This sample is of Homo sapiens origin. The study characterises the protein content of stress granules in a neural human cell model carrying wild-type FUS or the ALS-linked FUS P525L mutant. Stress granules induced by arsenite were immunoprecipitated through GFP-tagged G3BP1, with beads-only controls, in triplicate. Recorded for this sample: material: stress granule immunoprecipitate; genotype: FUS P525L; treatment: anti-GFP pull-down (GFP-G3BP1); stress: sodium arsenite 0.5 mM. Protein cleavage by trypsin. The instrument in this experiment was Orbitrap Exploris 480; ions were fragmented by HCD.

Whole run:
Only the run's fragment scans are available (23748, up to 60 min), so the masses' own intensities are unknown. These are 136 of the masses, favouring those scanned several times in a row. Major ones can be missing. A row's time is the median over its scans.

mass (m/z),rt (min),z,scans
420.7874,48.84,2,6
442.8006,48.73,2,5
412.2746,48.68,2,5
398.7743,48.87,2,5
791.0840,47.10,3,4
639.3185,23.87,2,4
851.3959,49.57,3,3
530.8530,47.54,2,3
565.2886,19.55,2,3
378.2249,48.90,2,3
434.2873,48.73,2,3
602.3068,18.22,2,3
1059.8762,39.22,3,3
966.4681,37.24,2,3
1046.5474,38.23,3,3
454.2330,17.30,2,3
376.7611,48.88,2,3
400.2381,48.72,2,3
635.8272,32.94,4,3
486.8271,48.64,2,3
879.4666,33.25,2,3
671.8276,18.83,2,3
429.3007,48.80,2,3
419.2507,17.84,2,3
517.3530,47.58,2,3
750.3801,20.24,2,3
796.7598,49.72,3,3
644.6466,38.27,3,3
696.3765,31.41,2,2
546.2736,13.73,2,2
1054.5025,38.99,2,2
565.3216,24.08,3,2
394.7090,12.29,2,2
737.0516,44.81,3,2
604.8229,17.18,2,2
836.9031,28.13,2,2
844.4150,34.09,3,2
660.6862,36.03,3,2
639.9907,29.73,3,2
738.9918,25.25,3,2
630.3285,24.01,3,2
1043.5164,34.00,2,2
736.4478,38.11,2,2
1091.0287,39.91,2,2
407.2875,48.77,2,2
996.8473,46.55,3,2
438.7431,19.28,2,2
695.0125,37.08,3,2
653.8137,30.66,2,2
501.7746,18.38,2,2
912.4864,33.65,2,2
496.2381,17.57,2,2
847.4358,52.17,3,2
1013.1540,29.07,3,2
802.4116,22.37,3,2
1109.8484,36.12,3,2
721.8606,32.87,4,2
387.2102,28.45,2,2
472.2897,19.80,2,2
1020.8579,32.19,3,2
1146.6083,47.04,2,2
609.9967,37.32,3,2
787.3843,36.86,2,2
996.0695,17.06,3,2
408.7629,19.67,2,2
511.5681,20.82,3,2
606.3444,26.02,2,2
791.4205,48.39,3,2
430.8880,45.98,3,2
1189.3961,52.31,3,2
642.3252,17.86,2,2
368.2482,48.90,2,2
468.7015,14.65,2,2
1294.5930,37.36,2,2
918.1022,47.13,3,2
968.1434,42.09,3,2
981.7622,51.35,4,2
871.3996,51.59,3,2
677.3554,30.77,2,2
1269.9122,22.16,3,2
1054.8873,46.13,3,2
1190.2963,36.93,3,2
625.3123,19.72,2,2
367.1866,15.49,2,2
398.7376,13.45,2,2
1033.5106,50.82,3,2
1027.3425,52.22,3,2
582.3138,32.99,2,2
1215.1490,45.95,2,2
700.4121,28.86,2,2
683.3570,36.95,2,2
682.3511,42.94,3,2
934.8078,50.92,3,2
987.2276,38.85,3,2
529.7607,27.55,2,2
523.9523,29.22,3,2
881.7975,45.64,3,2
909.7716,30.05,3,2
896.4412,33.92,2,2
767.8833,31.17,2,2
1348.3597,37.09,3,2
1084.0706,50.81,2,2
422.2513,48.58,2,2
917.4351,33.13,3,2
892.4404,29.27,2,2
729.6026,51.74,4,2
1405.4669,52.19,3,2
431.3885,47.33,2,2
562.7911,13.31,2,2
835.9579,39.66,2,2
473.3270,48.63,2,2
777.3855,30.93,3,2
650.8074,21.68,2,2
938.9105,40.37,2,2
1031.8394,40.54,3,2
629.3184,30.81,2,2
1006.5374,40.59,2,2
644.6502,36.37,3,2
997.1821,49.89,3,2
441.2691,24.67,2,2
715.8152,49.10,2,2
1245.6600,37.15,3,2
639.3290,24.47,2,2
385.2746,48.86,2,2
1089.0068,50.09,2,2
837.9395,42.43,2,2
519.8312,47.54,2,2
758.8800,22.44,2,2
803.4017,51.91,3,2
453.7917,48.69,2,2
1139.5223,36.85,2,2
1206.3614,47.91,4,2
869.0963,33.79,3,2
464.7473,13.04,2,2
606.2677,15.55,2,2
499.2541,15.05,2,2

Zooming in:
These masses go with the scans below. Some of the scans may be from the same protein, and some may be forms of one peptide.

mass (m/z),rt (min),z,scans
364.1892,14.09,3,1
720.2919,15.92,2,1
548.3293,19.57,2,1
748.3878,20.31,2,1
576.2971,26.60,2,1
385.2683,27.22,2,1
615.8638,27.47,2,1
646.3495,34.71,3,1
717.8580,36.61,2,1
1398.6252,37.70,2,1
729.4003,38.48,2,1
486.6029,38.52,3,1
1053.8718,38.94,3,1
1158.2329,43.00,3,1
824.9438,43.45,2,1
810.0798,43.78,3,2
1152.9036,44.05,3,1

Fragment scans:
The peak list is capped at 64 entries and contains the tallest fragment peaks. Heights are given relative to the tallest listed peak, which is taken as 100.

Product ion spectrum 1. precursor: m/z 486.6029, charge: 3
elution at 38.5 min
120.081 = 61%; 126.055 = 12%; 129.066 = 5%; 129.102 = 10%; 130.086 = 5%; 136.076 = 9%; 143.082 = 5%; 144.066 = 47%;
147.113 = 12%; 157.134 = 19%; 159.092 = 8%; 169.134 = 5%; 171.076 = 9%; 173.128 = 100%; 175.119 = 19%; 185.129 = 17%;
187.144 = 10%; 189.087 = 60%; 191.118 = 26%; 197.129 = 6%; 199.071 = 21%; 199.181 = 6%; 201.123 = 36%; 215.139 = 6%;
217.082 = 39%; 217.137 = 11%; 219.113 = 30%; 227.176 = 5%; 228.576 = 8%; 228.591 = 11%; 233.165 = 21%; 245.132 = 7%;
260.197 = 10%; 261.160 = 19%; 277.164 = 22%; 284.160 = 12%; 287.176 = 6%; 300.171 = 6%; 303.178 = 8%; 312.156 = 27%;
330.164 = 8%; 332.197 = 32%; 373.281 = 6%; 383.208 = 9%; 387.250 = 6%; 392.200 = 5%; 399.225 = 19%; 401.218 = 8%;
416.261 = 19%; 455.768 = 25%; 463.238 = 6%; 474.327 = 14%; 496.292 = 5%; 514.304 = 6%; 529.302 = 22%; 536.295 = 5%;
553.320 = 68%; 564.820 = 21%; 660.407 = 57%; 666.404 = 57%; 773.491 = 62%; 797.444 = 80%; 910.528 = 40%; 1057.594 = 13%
Best hit: DTLAFLMIHLQR 0.99
Fragment assignments:
| m/z | ion |
|---|---|
| 120.081 | imm(F) |
| 157.134 | internal LA-CO |
| 175.119 | y(1) |
| 185.129 | internal LA |
| 187.144 | internal TL-CO |
| 189.087 | a(2) |
| 191.118 | internal AF-CO |
| 197.129 | internal TL-H2O |
| 199.071 | b(2)-H2O |
| 215.139 | internal TL |
| 217.082 | b(2) |
| 217.137 | internal LM-CO |
| 219.113 | internal AF |
| 233.165 | internal FL-CO |
| 245.132 | internal LM |
| 261.160 | internal FL |
| 277.164 | y(4)++ |
| 303.178 | y(2) |
| 312.156 | b(3)-H2O |
| 330.164 | b(3) |
| 332.197 | internal LAF |
| 392.200 | internal FLM |
| 399.225 | y(6)++ |
| 416.261 | y(3) |
| 455.768 | y(7)++ |
| 463.238 | internal AFLM |
| 529.302 | y(8)++ |
| 536.295 | y(4)-NH3 |
| 553.320 | y(4) |
| 564.820 | y(9)++ |
| 666.404 | y(5) |
| 797.444 | y(6) |
| 910.528 | y(7) |
| 1057.594 | y(8) |
Further peaks fit a co-eluting peptide: SLIWTLLK, 2+, precursor 487.31. Ions: y(1) 147.113, b(2) 201.123, y(2) 260.197, y(3) 373.281, y(4) 474.327, y(5) 660.407, y(6) 773.491

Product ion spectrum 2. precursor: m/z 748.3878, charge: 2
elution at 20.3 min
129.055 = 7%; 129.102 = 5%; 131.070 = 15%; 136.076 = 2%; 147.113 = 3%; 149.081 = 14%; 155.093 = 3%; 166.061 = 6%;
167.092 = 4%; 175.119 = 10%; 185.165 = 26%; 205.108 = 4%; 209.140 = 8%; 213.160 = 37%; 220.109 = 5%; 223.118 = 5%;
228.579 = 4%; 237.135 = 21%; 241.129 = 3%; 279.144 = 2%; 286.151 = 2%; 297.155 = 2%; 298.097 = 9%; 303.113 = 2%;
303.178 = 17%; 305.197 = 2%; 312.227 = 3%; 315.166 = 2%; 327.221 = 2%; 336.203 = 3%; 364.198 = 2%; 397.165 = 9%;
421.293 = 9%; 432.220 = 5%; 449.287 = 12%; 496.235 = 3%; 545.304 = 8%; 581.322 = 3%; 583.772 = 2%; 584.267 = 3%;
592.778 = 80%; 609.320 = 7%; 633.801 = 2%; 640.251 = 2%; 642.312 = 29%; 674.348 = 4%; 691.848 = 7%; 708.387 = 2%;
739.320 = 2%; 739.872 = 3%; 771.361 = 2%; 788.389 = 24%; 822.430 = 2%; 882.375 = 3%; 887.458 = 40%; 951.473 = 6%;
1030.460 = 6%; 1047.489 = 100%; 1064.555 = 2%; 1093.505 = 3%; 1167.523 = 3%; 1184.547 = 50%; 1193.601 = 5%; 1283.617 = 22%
Best hit: IVVHC(cam)VNEIEQR 0.99
Fragment assignments:
| m/z | ion |
|---|---|
| 175.119 | y(1) |
| 185.165 | a(2) |
| 209.140 | internal VH-CO |
| 213.160 | b(2) |
| 237.135 | internal VH |
| 286.151 | y(2)-NH3 |
| 298.097 | internal HC(cam) |
| 303.178 | y(2) |
| 312.227 | b(3) |
| 336.203 | internal VVH |
| 397.165 | internal VHC(cam) |
| 421.293 | a(4) |
| 432.220 | y(3) |
| 449.287 | b(4) |
| 496.235 | internal VVHC(cam) |
| 545.304 | y(4) |
| 581.322 | a(5) |
| 583.772 | y(9)-H2O++ |
| 584.267 | y(9)-NH3++ |
| 592.778 | y(9)++ |
| 609.320 | b(5) |
| 633.801 | y(10)-NH3++ |
| 642.312 | y(10)++ |
| 674.348 | y(5) |
| 691.848 | y(11)++ |
| 708.387 | b(6) |
| 739.872 | precursor-NH3++ |
| 771.361 | y(6)-NH3 |
| 788.389 | y(6) |
| 822.430 | b(7) |
| 887.458 | y(7) |
| 951.473 | b(8) |
| 1030.460 | y(8)-NH3 |
| 1047.489 | y(8) |
| 1064.555 | b(9) |
| 1167.523 | y(9)-NH3 |
| 1184.547 | y(9) |
| 1193.601 | b(10) |
| 1283.617 | y(10) |

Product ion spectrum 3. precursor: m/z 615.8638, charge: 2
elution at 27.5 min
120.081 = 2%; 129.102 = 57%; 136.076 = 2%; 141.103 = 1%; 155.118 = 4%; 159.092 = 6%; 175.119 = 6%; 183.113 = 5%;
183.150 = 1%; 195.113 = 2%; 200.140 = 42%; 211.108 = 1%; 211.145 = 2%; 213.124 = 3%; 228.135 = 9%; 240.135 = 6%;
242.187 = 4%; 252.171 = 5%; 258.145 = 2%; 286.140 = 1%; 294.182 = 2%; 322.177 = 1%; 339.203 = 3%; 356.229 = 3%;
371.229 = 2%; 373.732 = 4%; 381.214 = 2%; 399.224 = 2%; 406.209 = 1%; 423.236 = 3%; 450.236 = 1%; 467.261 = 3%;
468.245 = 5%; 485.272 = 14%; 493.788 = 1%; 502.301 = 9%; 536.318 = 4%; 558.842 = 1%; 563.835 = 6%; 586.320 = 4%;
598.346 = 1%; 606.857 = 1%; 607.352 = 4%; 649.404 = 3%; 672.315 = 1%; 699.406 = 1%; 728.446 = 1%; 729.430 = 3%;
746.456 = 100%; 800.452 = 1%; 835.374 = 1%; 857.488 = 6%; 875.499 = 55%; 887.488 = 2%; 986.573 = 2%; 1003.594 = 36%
Best hit: NLKEPLLTFR 0.99
Fragment assignments:
| m/z | ion |
|---|---|
| 120.081 | imm(F) |
| 175.119 | y(1) |
| 183.150 | internal PL-CO |
| 200.140 | a(2) |
| 211.108 | b(2)-NH3 |
| 211.145 | internal PL |
| 228.135 | b(2) |
| 240.135 | internal KE-H2O |
| 242.187 | internal LK |
| 258.145 | internal KE |
| 339.203 | b(3)-NH3 |
| 356.229 | b(3) |
| 371.229 | internal LKE |
| 373.732 | y(6)++ |
| 406.209 | y(3)-NH3 |
| 423.236 | y(3) |
| 467.261 | b(4)-H2O |
| 468.245 | b(4)-NH3 |
| 485.272 | b(4) |
| 493.788 | y(8)-NH3++ |
| 502.301 | y(8)++ |
| 536.318 | y(4) |
| 558.842 | y(9)++ |
| 606.857 | precursor-H2O++ |
| 607.352 | precursor-NH3++ |
| 649.404 | y(5) |
| 728.446 | y(6)-H2O |
| 729.430 | y(6)-NH3 |
| 746.456 | y(6) |
| 857.488 | y(7)-H2O |
| 875.499 | y(7) |
| 986.573 | y(8)-NH3 |
| 1003.594 | y(8) |

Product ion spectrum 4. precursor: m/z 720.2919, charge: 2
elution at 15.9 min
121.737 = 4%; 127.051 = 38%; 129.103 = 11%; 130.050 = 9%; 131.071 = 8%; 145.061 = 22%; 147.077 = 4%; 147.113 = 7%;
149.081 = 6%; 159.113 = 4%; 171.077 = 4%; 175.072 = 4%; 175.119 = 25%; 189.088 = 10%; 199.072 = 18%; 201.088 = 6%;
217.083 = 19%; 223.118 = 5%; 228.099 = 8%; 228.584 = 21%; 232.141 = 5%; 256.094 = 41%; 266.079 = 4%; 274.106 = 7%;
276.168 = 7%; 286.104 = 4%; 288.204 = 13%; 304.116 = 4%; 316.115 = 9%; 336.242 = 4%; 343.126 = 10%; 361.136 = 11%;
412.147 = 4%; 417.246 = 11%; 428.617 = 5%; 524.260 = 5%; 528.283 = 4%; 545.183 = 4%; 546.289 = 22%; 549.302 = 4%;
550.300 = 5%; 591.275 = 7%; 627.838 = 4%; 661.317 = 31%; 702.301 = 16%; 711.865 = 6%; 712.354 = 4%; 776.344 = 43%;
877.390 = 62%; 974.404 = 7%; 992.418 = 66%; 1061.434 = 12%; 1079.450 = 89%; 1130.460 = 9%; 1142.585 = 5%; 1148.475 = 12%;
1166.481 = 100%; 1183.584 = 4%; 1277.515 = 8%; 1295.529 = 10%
Best hit: GSESSDTDDEELR 0.99
Fragment assignments:
| m/z | ion |
|---|---|
| 127.051 | b(2)-H2O |
| 145.061 | b(2) |
| 147.077 | internal SS-CO |
| 175.072 | internal SS |
| 175.119 | y(1) |
| 189.088 | internal SE-CO |
| 199.072 | internal SE-H2O |
| 217.083 | internal SE |
| 256.094 | b(3)-H2O |
| 274.106 | b(3) |
| 286.104 | internal SES-H2O |
| 288.204 | y(2) |
| 304.116 | internal SES |
| 343.126 | b(4)-H2O |
| 361.136 | b(4) |
| 417.246 | y(3) |
| 528.283 | y(4)-H2O |
| 545.183 | b(6)-H2O |
| 546.289 | y(4) |
| 661.317 | y(5) |
| 776.344 | y(6) |
| 877.390 | y(7) |
| 974.404 | y(8)-H2O |
| 992.418 | y(8) |
| 1061.434 | y(9)-H2O |
| 1079.450 | y(9) |
| 1148.475 | y(10)-H2O |
| 1166.481 | y(10) |
| 1277.515 | y(11)-H2O |
| 1295.529 | y(11) |

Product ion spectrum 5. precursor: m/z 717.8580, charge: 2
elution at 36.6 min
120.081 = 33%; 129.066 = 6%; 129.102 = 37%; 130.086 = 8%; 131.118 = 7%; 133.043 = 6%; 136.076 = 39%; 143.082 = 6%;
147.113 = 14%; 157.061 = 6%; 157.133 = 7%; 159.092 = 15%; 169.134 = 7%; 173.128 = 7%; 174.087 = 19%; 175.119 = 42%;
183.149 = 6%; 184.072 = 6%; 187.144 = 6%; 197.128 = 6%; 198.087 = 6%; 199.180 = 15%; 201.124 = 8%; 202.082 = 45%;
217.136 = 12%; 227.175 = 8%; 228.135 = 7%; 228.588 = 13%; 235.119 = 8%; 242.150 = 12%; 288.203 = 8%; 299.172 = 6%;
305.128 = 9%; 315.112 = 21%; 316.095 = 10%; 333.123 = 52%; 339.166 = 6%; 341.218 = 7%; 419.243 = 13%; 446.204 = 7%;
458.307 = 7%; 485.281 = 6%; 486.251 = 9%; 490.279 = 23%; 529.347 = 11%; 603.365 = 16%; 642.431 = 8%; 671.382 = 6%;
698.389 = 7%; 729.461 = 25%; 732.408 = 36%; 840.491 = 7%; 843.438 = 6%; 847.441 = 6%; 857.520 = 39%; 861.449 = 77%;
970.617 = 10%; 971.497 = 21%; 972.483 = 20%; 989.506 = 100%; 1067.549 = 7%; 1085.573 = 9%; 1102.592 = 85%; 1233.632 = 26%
Best hit: NSMLQEEIAMLR 0.99
Fragment assignments:
| m/z | ion |
|---|---|
| 174.087 | a(2) |
| 175.119 | y(1) |
| 184.072 | b(2)-H2O |
| 202.082 | b(2) |
| 242.150 | internal LQ |
| 288.203 | y(2) |
| 305.128 | a(3) |
| 315.112 | b(3)-H2O |
| 316.095 | b(3)-NH3 |
| 333.123 | b(3) |
| 419.243 | y(3) |
| 446.204 | b(4) |
| 486.251 | y(8)-H2O++ |
| 490.279 | y(4) |
| 603.365 | y(5) |
| 732.408 | y(6) |
| 843.438 | y(7)-H2O |
| 861.449 | y(7) |
| 971.497 | y(8)-H2O |
| 972.483 | y(8)-NH3 |
| 989.506 | y(8) |
| 1085.573 | y(9)-NH3 |
| 1102.592 | y(9) |
| 1233.632 | y(10) |

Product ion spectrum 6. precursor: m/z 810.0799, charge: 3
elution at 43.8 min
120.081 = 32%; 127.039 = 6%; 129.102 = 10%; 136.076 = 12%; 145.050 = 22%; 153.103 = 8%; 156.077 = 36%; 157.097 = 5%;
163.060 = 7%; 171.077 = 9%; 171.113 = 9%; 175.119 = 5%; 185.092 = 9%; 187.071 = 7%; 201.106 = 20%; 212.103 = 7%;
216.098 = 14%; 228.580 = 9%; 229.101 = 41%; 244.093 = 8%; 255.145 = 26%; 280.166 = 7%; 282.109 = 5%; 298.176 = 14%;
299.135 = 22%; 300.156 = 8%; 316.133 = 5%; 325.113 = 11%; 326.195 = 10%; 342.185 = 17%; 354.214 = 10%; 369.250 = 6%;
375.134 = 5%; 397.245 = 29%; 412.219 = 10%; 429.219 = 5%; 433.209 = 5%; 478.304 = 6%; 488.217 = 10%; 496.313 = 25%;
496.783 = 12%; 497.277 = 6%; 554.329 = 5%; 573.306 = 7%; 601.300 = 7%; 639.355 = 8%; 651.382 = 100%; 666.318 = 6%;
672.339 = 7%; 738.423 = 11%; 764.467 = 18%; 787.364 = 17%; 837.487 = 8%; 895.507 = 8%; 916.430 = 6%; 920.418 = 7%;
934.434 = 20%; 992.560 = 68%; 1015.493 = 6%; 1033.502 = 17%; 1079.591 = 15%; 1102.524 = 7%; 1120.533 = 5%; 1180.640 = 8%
Best hit: IGEGMLADFVSQTSPMIPSIVVH 0.99
Fragment assignments:
| m/z | ion |
|---|---|
| 120.081 | imm(F) |
| 153.103 | b(2)-H2O |
| 156.077 | y(1) |
| 157.097 | internal SP-CO |
| 171.113 | b(2) |
| 185.092 | internal SP |
| 187.071 | internal GE |
| 201.106 | internal PM-CO |
| 216.098 | internal SQ |
| 229.101 | internal PM |
| 244.093 | internal GEG |
| 255.145 | y(2) |
| 280.166 | internal IPS-H2O |
| 298.176 | internal IPS |
| 300.156 | b(3) |
| 316.133 | internal SPM |
| 326.195 | y(6)++ |
| 342.185 | internal PMI |
| 354.214 | y(3) |
| 375.134 | internal GEGM |
| 397.245 | internal PSIV |
| 429.219 | internal SPMI |
| 433.209 | internal ADFV |
| 488.217 | b(5) |
| 496.313 | internal PSIVV |
| 496.783 | y(9)++ |
| 554.329 | y(5) |
| 573.306 | a(6) |
| 601.300 | b(6) |
| 639.355 | internal PMIPSI |
| 651.382 | y(6) |
| 672.339 | b(7) |
| 764.467 | y(7) |
| 787.364 | b(8) |
| 895.507 | y(8) |
| 916.430 | b(9)-H2O |
| 934.434 | b(9) |
| 992.560 | y(9) |
| 1015.493 | b(10)-H2O |
| 1033.502 | b(10) |
| 1079.591 | y(10) |
| 1102.524 | b(11)-H2O |
| 1120.533 | b(11) |
| 1180.640 | y(11) |

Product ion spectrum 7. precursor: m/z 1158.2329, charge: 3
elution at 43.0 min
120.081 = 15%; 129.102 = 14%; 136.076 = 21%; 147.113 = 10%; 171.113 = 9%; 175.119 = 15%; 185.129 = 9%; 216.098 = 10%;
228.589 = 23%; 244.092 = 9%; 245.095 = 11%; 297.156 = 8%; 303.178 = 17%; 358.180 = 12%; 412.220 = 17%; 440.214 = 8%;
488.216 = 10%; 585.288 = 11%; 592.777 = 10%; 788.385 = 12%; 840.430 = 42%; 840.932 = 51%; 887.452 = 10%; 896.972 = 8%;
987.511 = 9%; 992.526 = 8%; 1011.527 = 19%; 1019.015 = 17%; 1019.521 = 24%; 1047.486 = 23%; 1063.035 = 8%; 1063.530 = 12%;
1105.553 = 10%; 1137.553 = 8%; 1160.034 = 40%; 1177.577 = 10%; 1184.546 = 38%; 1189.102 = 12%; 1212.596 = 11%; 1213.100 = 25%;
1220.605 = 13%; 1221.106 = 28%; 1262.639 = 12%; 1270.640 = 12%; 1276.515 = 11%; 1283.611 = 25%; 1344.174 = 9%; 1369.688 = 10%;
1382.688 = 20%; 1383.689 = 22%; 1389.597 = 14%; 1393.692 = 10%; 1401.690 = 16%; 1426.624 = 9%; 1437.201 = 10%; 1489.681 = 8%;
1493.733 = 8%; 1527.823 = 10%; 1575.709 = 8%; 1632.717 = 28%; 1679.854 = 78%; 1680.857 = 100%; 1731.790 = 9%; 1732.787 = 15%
Against scan 6, the neutral mass is about 1044.46 Da heavier. The peaks in common include scan 6's b(2) and b(5). Shifted by that mass, divided by the ion's charge: that scan's y(9)++ to 1019.015 (y(17)++ here).
Best hit: IGEGMLADFVSQTSPM(ox)IPSIVVHC(cam)VNEIEQR 0.90
Fragment assignments:
| m/z | ion |
|---|---|
| 120.081 | imm(F) |
| 171.113 | b(2) |
| 175.119 | y(1) |
| 244.092 | internal GEG |
| 303.178 | y(2) |
| 358.180 | internal PM(ox)I |
| 488.216 | b(5) |
| 592.777 | y(9)++ |
| 788.385 | y(6) |
| 840.430 | y(14)++ |
| 840.932 | y(14)++ M+1 |
| 887.452 | y(7) |
| 896.972 | y(15)++ |
| 1019.015 | y(17)++ |
| 1019.521 | y(17)++ M+1 |
| 1047.486 | y(8) |
| 1184.546 | y(9) |
| 1220.605 | y(21)++ |
| 1221.106 | y(21)++ M+1 |
| 1283.611 | y(10) |
| 1382.688 | y(11) |
| 1383.689 | y(11) M+1 |
| 1679.854 | y(14) |
| 1680.857 | y(14) M+1 |

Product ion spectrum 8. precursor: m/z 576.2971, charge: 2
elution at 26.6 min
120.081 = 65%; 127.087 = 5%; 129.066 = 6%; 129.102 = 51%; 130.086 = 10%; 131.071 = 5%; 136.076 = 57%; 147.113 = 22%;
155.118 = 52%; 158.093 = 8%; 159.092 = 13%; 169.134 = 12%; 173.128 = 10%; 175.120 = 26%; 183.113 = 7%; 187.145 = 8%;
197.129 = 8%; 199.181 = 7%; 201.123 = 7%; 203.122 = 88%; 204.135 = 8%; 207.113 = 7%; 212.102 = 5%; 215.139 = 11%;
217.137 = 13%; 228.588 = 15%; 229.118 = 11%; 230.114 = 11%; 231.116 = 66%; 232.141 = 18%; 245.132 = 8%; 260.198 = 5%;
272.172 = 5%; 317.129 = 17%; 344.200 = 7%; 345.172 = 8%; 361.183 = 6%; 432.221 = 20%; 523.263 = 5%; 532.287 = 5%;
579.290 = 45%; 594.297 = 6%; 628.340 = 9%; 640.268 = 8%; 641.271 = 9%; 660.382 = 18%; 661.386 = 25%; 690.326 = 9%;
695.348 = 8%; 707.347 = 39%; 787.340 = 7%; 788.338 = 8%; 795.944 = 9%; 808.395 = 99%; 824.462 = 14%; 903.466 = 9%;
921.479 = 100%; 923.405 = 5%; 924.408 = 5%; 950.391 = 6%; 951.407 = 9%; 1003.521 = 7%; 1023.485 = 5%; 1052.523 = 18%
Best hit: VMLTQFAEGR 0.99
Fragment assignments:
| m/z | ion |
|---|---|
| 120.081 | imm(F) |
| 158.093 | y(1)-NH3 |
| 175.120 | y(1) |
| 187.145 | internal LT-CO |
| 197.129 | internal LT-H2O |
| 203.122 | a(2) |
| 212.102 | internal TQ-H2O |
| 215.139 | internal LT |
| 217.137 | internal ML-CO |
| 230.114 | internal TQ |
| 231.116 | b(2) |
| 232.141 | y(2) |
| 245.132 | internal ML |
| 344.200 | b(3) |
| 345.172 | y(6)-H2O++ |
| 361.183 | y(3) |
| 432.221 | y(4) |
| 579.290 | y(5) |
| 690.326 | y(6)-NH3 |
| 707.347 | y(6) |
| 808.395 | y(7) |
| 903.466 | y(8)-H2O |
| 921.479 | y(8) |
| 1052.523 | y(9) |

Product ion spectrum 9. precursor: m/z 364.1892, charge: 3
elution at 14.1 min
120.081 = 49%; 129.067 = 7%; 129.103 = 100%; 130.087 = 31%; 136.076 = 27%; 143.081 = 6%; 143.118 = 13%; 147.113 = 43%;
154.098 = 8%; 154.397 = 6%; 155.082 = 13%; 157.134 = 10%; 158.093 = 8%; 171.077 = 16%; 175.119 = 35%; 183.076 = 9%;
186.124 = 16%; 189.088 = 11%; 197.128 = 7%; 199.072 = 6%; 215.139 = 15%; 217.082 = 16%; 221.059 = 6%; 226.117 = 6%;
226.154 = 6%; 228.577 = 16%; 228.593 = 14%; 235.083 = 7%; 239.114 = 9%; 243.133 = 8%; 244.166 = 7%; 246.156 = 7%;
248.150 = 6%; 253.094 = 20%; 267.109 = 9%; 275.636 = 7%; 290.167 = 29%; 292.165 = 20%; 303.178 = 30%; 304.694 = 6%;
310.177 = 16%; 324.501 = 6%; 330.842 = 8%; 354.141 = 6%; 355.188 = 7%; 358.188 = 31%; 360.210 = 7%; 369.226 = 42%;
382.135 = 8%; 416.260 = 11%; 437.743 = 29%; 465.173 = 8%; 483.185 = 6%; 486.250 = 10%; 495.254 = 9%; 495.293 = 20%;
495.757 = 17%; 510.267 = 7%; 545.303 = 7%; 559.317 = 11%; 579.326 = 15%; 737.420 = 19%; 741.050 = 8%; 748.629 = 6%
Best hit: TDHELGKYK 0.99
Fragment assignments:
| m/z | ion |
|---|---|
| 129.103 | y(1)-H2O |
| 130.087 | y(1)-NH3 |
| 136.076 | imm(Y) |
| 147.113 | y(1) |
| 189.088 | a(2) |
| 199.072 | b(2)-H2O |
| 217.082 | b(2) |
| 248.150 | y(4)++ |
| 292.165 | y(2)-H2O |
| 304.694 | y(5)++ |
| 310.177 | y(2) |
| 354.141 | b(3) |
| 358.188 | precursor-H2O+++ |
| 360.210 | y(6)-H2O++ |
| 382.135 | internal DHE |
| 437.743 | y(7)++ |
| 465.173 | b(4)-H2O |
| 483.185 | b(4) |
| 486.250 | y(8)-H2O++ |
| 495.254 | y(8)++ |
| 495.293 | y(4) |
| 737.420 | y(6) |

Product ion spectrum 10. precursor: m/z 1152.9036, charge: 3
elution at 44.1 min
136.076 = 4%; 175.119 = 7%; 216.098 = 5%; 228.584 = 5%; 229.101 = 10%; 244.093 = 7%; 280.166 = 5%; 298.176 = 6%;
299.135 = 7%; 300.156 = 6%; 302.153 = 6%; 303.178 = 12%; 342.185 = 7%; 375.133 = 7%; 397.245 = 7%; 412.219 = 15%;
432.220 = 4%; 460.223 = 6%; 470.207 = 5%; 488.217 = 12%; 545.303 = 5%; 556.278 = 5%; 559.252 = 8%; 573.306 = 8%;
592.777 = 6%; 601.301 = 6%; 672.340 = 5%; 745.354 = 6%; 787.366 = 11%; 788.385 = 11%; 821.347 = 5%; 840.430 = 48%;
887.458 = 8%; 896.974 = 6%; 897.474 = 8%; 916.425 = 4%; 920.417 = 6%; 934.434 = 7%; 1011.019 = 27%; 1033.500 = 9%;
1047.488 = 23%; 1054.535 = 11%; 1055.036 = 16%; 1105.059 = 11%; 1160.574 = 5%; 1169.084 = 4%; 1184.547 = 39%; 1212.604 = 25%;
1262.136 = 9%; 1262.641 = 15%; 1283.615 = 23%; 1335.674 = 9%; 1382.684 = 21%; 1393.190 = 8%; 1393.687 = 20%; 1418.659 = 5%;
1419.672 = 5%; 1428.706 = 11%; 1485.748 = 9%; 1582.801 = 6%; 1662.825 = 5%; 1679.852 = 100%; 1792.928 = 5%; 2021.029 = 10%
Against scan 7, the neutral mass is about 15.99 Da lighter. The peaks in common include that scan's y(8), y(9), y(9)++, y(10), y(11), y(14), y(14)++ and y(15)++. Shifted by that mass, divided by the ion's charge: that scan's y(17)++ to 1011.019, y(21)++ to 1212.604.
Best hit: IGEGMLADFVSQTSPMIPSIVVHC(cam)VNEIEQR 0.99
Fragment assignments:
| m/z | ion |
|---|---|
| 175.119 | y(1) |
| 216.098 | internal SQ |
| 229.101 | internal PM |
| 244.093 | internal NE |
| 280.166 | internal IPS-H2O |
| 298.176 | internal IPS |
| 300.156 | b(3) |
| 302.153 | internal GML |
| 303.178 | y(2) |
| 342.185 | internal PMI |
| 375.133 | internal GEGM |
| 397.245 | internal PSIV |
| 432.220 | y(3) |
| 460.223 | a(5) |
| 470.207 | b(5)-H2O |
| 488.217 | b(5) |
| 545.303 | y(4) |
| 573.306 | a(6) |
| 592.777 | y(9)++ |
| 601.301 | b(6) |
| 672.340 | b(7) |
| 787.366 | b(8) |
| 788.385 | y(6) |
| 840.430 | y(14)++ |
| 887.458 | y(7) |
| 896.974 | y(15)++ |
| 897.474 | y(15)++ M+1 |
| 916.425 | b(9)-H2O |
| 934.434 | b(9) |
| 1011.019 | y(17)++ |
| 1033.500 | b(10) |
| 1047.488 | y(8) |
| 1054.535 | y(18)++ |
| 1055.036 | y(18)++ M+1 |
| 1105.059 | y(19)++ |
| 1160.574 | y(20)-NH3++ |
| 1169.084 | y(20)++ |
| 1184.547 | y(9) |
| 1212.604 | y(21)++ |
| 1262.136 | y(22)++ |
| 1262.641 | y(22)++ M+1 |
| 1283.615 | y(10) |
| 1335.674 | y(23)++ |
| 1382.684 | y(11) |
| 1393.190 | y(24)++ |
| 1393.687 | y(24)++ M+1 |
| 1418.659 | b(14)-H2O |
| 1419.672 | b(14)-H2O M+1 |
| 1428.706 | y(25)++ |
| 1582.801 | y(13) |
| 1662.825 | y(14)-NH3 |
| 1679.852 | y(14) |
| 1792.928 | y(15) |
| 2021.029 | y(17) |

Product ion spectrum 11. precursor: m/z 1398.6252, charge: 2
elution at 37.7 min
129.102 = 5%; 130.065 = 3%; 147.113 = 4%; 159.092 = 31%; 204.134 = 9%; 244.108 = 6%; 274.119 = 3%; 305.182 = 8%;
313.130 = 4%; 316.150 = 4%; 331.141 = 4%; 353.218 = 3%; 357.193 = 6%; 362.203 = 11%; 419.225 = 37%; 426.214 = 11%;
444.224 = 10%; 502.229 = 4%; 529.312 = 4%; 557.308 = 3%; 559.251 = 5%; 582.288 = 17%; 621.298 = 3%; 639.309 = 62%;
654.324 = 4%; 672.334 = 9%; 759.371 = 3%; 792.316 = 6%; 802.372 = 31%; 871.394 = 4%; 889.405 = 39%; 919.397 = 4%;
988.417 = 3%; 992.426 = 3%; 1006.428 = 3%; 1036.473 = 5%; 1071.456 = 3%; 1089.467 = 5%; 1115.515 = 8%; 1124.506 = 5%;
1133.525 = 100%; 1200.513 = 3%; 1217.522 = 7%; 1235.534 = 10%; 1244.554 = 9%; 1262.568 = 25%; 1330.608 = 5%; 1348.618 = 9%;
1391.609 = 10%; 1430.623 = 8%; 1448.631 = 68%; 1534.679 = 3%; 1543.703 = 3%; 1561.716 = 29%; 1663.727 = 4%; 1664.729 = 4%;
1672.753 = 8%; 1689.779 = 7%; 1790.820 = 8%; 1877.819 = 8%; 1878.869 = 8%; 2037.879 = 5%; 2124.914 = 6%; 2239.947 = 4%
Best hit: IGWSLDSC(cam)STQLGEEPFSYGYGGTGK 0.99
Fragment assignments:
| m/z | ion |
|---|---|
| 129.102 | y(1)-H2O |
| 147.113 | y(1) |
| 159.092 | imm(W) |
| 204.134 | y(2) |
| 244.108 | internal GW |
| 274.119 | internal WS |
| 305.182 | y(3) |
| 313.130 | internal GWS-H2O |
| 316.150 | internal SLD |
| 331.141 | internal GWS |
| 357.193 | b(3) |
| 362.203 | y(4) |
| 419.225 | y(5) |
| 426.214 | b(4)-H2O |
| 444.224 | b(4) |
| 502.229 | internal WSLD |
| 529.312 | a(5) |
| 557.308 | b(5) |
| 582.288 | y(6) |
| 621.298 | y(7)-H2O |
| 639.309 | y(7) |
| 654.324 | b(6)-H2O |
| 672.334 | b(6) |
| 759.371 | b(7) |
| 802.372 | y(8) |
| 871.394 | y(9)-H2O |
| 889.405 | y(9) |
| 919.397 | b(8) |
| 988.417 | b(9)-H2O |
| 1006.428 | b(9) |
| 1036.473 | y(10) |
| 1089.467 | b(10)-H2O |
| 1115.515 | y(11)-H2O |
| 1133.525 | y(11) |
| 1217.522 | b(11)-H2O |
| 1235.534 | b(11) |
| 1244.554 | y(12)-H2O |
| 1262.568 | y(12) |
| 1330.608 | b(12)-H2O |
| 1348.618 | b(12) |
| 1391.609 | y(13) |
| 1430.623 | y(14)-H2O |
| 1448.631 | y(14) |
| 1534.679 | b(14) |
| 1543.703 | y(15)-H2O |
| 1561.716 | y(15) |
| 1663.727 | b(15) |
| 1664.729 | b(15) M+1 |
| 1672.753 | y(16)-NH3 |
| 1689.779 | y(16) |
| 1790.820 | y(17) |
| 2037.879 | y(19) |
| 2124.914 | y(20) |
| 2239.947 | y(21) |

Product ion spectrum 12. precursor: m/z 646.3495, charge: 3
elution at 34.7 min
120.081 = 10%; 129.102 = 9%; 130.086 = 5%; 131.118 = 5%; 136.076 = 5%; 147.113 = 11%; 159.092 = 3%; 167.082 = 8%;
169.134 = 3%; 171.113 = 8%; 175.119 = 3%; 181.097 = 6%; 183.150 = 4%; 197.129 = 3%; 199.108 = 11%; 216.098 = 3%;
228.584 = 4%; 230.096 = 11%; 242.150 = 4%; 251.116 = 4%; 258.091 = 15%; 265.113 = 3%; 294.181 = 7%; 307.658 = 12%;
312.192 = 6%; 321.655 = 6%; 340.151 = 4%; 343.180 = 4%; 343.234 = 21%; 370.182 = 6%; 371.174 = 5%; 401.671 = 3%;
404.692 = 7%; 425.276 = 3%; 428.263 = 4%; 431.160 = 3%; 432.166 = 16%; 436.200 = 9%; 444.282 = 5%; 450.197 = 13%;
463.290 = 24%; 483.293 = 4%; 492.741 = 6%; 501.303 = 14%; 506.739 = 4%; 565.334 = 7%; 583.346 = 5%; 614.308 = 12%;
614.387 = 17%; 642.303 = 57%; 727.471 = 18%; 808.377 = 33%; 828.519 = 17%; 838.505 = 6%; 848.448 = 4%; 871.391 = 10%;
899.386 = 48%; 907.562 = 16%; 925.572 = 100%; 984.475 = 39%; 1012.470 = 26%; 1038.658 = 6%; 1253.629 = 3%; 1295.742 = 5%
Best hit: DRC(cam)PLPC(cam)IPTLIGTPVK 0.99
Fragment assignments:
| m/z | ion |
|---|---|
| 129.102 | y(1)-H2O |
| 130.086 | y(1)-NH3 |
| 147.113 | y(1) |
| 169.134 | internal PV-CO |
| 171.113 | internal IG |
| 181.097 | internal PT-H2O |
| 197.129 | internal PV |
| 199.108 | internal PT |
| 230.096 | internal C(cam)P-CO |
| 242.150 | y(5)-H2O++ |
| 258.091 | internal C(cam)P |
| 265.113 | b(4)++ |
| 294.181 | internal IPT-H2O |
| 312.192 | internal IPT |
| 321.655 | b(5)++ |
| 343.234 | y(3) |
| 370.182 | b(6)++ |
| 371.174 | internal C(cam)PL |
| 425.276 | internal IPTL |
| 432.166 | b(3) |
| 444.282 | y(4) |
| 450.197 | b(7)++ |
| 463.290 | y(9)++ |
| 483.293 | y(5)-H2O |
| 501.303 | y(5) |
| 506.739 | b(8)++ |
| 583.346 | internal PTLIGT |
| 614.308 | a(5) |
| 614.387 | y(6) |
| 642.303 | b(5) |
| 727.471 | y(7) |
| 828.519 | y(8) |
| 871.391 | a(7) |
| 899.386 | b(7) |
| 907.562 | y(9)-H2O |
| 925.572 | y(9) |
| 984.475 | a(8) |
| 1012.470 | b(8) |
| 1038.658 | y(10) |
| 1295.742 | y(12) |

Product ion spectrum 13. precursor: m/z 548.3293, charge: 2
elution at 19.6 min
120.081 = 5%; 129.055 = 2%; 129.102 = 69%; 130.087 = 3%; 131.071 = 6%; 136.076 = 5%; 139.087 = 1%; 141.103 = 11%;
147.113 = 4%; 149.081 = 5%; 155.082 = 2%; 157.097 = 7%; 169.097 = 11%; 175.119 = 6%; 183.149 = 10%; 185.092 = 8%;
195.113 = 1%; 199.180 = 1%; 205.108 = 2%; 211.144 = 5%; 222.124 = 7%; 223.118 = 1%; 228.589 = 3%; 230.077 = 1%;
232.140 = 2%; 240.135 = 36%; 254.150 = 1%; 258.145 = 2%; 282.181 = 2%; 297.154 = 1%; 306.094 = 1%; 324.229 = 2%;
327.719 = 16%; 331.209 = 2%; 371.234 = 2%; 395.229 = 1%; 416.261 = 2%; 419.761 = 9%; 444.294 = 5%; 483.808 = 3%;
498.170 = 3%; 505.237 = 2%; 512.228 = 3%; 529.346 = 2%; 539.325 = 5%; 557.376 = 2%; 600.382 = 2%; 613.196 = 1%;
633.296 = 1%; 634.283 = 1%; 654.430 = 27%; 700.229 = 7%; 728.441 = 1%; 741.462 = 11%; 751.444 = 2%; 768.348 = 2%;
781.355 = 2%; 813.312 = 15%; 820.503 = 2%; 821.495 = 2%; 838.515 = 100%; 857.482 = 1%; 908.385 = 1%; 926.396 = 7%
Best hit: EKPSPLLVGR 0.99
Fragment assignments:
| m/z | ion |
|---|---|
| 129.102 | internal VG-CO |
| 157.097 | internal VG |
| 175.119 | y(1) |
| 183.149 | internal PL-CO |
| 185.092 | internal PS |
| 211.144 | internal PL |
| 232.140 | y(2) |
| 240.135 | b(2)-H2O |
| 258.145 | b(2) |
| 324.229 | internal PLL |
| 327.719 | y(6)++ |
| 331.209 | y(3) |
| 371.234 | y(7)++ |
| 395.229 | internal PSPL |
| 419.761 | y(8)++ |
| 444.294 | y(4) |
| 483.808 | y(9)++ |
| 539.325 | precursor-H2O++ |
| 557.376 | y(5) |
| 654.430 | y(6) |
| 741.462 | y(7) |
| 820.503 | y(8)-H2O |
| 821.495 | y(8)-NH3 |
| 838.515 | y(8) |

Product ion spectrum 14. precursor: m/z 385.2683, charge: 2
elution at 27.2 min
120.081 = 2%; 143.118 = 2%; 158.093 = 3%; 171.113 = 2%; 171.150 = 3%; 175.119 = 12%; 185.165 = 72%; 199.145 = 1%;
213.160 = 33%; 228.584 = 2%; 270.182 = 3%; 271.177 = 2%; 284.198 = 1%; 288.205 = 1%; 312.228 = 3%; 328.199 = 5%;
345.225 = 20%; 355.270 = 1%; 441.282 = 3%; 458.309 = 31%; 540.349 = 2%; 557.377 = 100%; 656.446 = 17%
Best hit: LVVLGIR 0.90
Fragment assignments:
| m/z | ion |
|---|---|
| 143.118 | internal LG-CO |
| 158.093 | y(1)-NH3 |
| 171.113 | internal LG |
| 171.150 | internal VV-CO |
| 175.119 | y(1) |
| 185.165 | a(2) |
| 199.145 | internal VV |
| 213.160 | b(2) |
| 270.182 | internal VLG |
| 271.177 | y(2)-NH3 |
| 284.198 | internal LGI |
| 288.205 | y(2) |
| 312.228 | b(3) |
| 328.199 | y(3)-NH3 |
| 345.225 | y(3) |
| 441.282 | y(4)-NH3 |
| 458.309 | y(4) |
| 540.349 | y(5)-NH3 |
| 557.377 | y(5) |
| 656.446 | y(6) |

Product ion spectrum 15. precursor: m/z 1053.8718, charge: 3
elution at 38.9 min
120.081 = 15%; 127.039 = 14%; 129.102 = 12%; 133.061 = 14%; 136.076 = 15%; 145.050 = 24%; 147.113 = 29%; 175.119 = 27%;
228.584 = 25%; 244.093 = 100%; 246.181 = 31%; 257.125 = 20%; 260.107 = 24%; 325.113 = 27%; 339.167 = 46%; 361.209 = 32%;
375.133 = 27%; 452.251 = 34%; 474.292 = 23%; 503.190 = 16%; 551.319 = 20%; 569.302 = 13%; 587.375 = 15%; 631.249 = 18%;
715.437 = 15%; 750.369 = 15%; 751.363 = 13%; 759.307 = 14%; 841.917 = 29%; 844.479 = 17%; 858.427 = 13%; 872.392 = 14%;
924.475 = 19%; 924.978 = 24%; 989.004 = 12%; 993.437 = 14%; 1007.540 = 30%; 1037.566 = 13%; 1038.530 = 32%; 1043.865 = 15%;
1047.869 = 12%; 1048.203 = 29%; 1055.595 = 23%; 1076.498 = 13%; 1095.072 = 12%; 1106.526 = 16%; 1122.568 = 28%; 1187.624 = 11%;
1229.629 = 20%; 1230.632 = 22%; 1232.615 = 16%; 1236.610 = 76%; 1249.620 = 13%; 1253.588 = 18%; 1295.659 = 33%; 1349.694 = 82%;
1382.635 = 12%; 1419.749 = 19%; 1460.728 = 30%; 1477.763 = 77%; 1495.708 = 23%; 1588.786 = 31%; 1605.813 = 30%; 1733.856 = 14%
Best hit: SLFTTLTTRPVMEPPC(cam)VGNLNNSLDLNR 0.40
Fragment assignments:
| m/z | ion |
|---|---|
| 120.081 | imm(F) |
| 175.119 | y(1) |
| 841.917 | y(15)++ |
| 1047.869 | precursor-H2O+++ |
| 1048.203 | precursor-NH3+++ |
| 1229.629 | y(11) |
| 1230.632 | y(11) M+1 |
| 1460.728 | b(13)-NH3 |
| 1477.763 | b(13) |
Further peaks fit a co-eluting peptide: DQMQQQLNDYEQLLDVK, 2+, precursor 1054.50. Ions: y(1) 147.113, b(2) 244.093, y(2) 246.181, y(3) 361.209, b(3) 375.133, y(4) 474.292, b(4) 503.190, y(5) 587.375, b(5) 631.249, y(6) 715.437, b(6) 759.307, y(7) 844.479, b(7) 872.392, y(8) 1007.540, y(9) 1122.568, y(10) 1236.610, y(11) 1349.694, y(13) 1605.813

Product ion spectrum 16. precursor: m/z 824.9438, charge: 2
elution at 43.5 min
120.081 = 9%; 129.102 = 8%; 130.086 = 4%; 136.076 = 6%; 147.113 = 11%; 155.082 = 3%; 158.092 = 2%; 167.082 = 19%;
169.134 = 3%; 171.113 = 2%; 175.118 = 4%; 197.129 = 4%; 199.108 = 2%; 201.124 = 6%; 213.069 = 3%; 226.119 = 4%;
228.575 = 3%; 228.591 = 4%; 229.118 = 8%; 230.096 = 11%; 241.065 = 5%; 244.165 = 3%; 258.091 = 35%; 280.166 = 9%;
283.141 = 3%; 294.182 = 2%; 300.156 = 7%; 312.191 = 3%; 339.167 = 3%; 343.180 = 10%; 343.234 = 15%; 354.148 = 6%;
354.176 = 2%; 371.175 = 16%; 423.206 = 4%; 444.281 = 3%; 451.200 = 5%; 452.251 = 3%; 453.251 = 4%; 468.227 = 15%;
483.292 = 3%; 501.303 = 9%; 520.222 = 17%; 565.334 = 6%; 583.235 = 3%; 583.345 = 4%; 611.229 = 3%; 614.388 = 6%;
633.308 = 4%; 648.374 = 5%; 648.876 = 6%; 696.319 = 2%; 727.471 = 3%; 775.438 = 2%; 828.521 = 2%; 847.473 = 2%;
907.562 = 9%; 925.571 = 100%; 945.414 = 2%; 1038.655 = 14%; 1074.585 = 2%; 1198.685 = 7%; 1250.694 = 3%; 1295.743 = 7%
Against scan 12, this peptide measures about 288.15 Da lighter. Recurring here: scan 12's y(4), y(5), y(6), y(7), y(8), y(9), y(10) and y(12). Moved by the same mass: that scan's b(5) to 354.148 (b(3) here), b(7) to 611.229 (b(5) here).
Best hit: C(pyrocam)PLPC(cam)IPTLIGTPVK 0.75
Fragment assignments:
| m/z | ion |
|---|---|
| 129.102 | y(1)-H2O |
| 130.086 | y(1)-NH3 |
| 147.113 | y(1) |
| 169.134 | internal PV-CO |
| 171.113 | internal IG |
| 197.129 | internal PV |
| 199.108 | internal PT |
| 213.069 | a(2) |
| 230.096 | internal PC(cam)-CO |
| 241.065 | b(2) |
| 258.091 | internal PC(cam) |
| 294.182 | internal IPT-H2O |
| 312.191 | internal IPT |
| 343.234 | y(3) |
| 354.148 | b(3) |
| 371.175 | internal LPC(cam) |
| 423.206 | a(4) |
| 444.281 | y(4) |
| 451.200 | b(4) |
| 468.227 | internal PLPC(cam) |
| 483.292 | y(5)-H2O |
| 501.303 | y(5) |
| 583.235 | a(5) |
| 583.345 | internal PTLIGT |
| 611.229 | b(5) |
| 614.388 | y(6) |
| 648.374 | y(12)++ |
| 648.876 | y(12)++ M+1 |
| 727.471 | y(7) |
| 828.521 | y(8) |
| 907.562 | y(9)-H2O |
| 925.571 | y(9) |
| 1038.655 | y(10) |
| 1198.685 | y(11) |
| 1295.743 | y(12) |

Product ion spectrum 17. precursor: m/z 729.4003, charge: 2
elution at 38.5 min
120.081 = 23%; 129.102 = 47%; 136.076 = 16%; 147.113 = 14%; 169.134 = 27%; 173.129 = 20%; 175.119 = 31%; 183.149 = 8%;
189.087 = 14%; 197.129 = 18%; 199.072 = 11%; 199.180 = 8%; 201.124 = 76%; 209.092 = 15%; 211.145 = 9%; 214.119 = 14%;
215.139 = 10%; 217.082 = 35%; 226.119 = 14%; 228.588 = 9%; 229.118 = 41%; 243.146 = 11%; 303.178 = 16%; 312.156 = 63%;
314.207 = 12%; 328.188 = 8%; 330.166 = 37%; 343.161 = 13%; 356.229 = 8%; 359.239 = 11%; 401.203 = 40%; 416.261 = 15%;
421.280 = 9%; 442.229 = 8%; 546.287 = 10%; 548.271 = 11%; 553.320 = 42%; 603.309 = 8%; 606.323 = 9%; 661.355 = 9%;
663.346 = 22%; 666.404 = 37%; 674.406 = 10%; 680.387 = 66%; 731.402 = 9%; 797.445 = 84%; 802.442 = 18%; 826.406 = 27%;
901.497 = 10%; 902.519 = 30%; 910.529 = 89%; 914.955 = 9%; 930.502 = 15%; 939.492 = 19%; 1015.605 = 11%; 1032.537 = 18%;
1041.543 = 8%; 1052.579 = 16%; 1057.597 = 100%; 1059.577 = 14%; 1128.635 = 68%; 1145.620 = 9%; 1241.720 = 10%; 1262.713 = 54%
The same neutral mass as scan 1, at another charge and at about the same time. The peaks in common include that scan's y(1), y(2), y(3), y(4), y(5), y(6), y(7) and y(8).
Best hit: DTLAFLMIHLQR 0.99
Fragment assignments:
| m/z | ion |
|---|---|
| 120.081 | imm(F) |
| 175.119 | y(1) |
| 189.087 | a(2) |
| 199.072 | b(2)-H2O |
| 215.139 | internal TL |
| 217.082 | b(2) |
| 303.178 | y(2) |
| 312.156 | b(3)-H2O |
| 330.166 | b(3) |
| 401.203 | b(4) |
| 416.261 | y(3) |
| 548.271 | b(5) |
| 553.320 | y(4) |
| 661.355 | b(6) |
| 666.404 | y(5) |
| 797.445 | y(6) |
| 910.529 | y(7) |
| 1057.597 | y(8) |
| 1128.635 | y(9) |
| 1241.720 | y(10) |
Further peaks fit a co-eluting peptide: VPPLLIYGPFGTGK, 2+, precursor 729.92. Ions: y(1) 147.113, b(2) 197.129, y(6) 606.323, y(7) 663.346, y(8) 826.406, y(9) 939.492, y(10) 1052.579, y(12) 1262.713

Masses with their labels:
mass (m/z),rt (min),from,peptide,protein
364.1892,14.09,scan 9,TDHELGKYK,RACGAP1
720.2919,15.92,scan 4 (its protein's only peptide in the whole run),GSESSDTDDEELR,PNISR (rests on one peptide)
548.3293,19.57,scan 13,EKPSPLLVGR,G3BP1 (or a close relative)
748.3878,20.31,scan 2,IVVHC(cam)VNEIEQR,RACGAP1
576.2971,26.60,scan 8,VMLTQFAEGR,TWNK
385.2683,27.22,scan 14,LVVLGIR,-
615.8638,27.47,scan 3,NLKEPLLTFR,RACGAP1
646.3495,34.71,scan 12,DRC(cam)PLPC(cam)IPTLIGTPVK,RACGAP1
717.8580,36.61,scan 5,NSMLQEEIAMLR,ANKRD26
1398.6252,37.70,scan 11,IGWSLDSC(cam)STQLGEEPFSYGYGGTGK,HNRNPUL1
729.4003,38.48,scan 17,DTLAFLMIHLQR,RACGAP1
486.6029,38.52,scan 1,DTLAFLMIHLQR,RACGAP1
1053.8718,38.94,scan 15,SLFTTLTTRPVMEPPC(cam)VGNLNNSLDLNR (only a guess),"ANKRD26, if the peptide is right"
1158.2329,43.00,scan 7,IGEGMLADFVSQTSPM(ox)IPSIVVHC(cam)VNEIEQR,RACGAP1
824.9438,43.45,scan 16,C(pyrocam)PLPC(cam)IPTLIGTPVK (uncertain),"RACGAP1, if the peptide is right"
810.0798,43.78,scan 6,IGEGMLADFVSQTSPMIPSIVVH,RACGAP1
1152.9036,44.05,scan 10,IGEGMLADFVSQTSPMIPSIVVHC(cam)VNEIEQR,RACGAP1

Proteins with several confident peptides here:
- Scans 1, 2, 3, 6, 7, 9, 10, 12 and 17: 7 peptides of Rac GTPase-activating protein 1 (RACGAP1, Q9H0H5). These scans cover residues 47-55, 329-376, 428-437 and 471-482 of its 632 residues. Scan 16 may belong here too.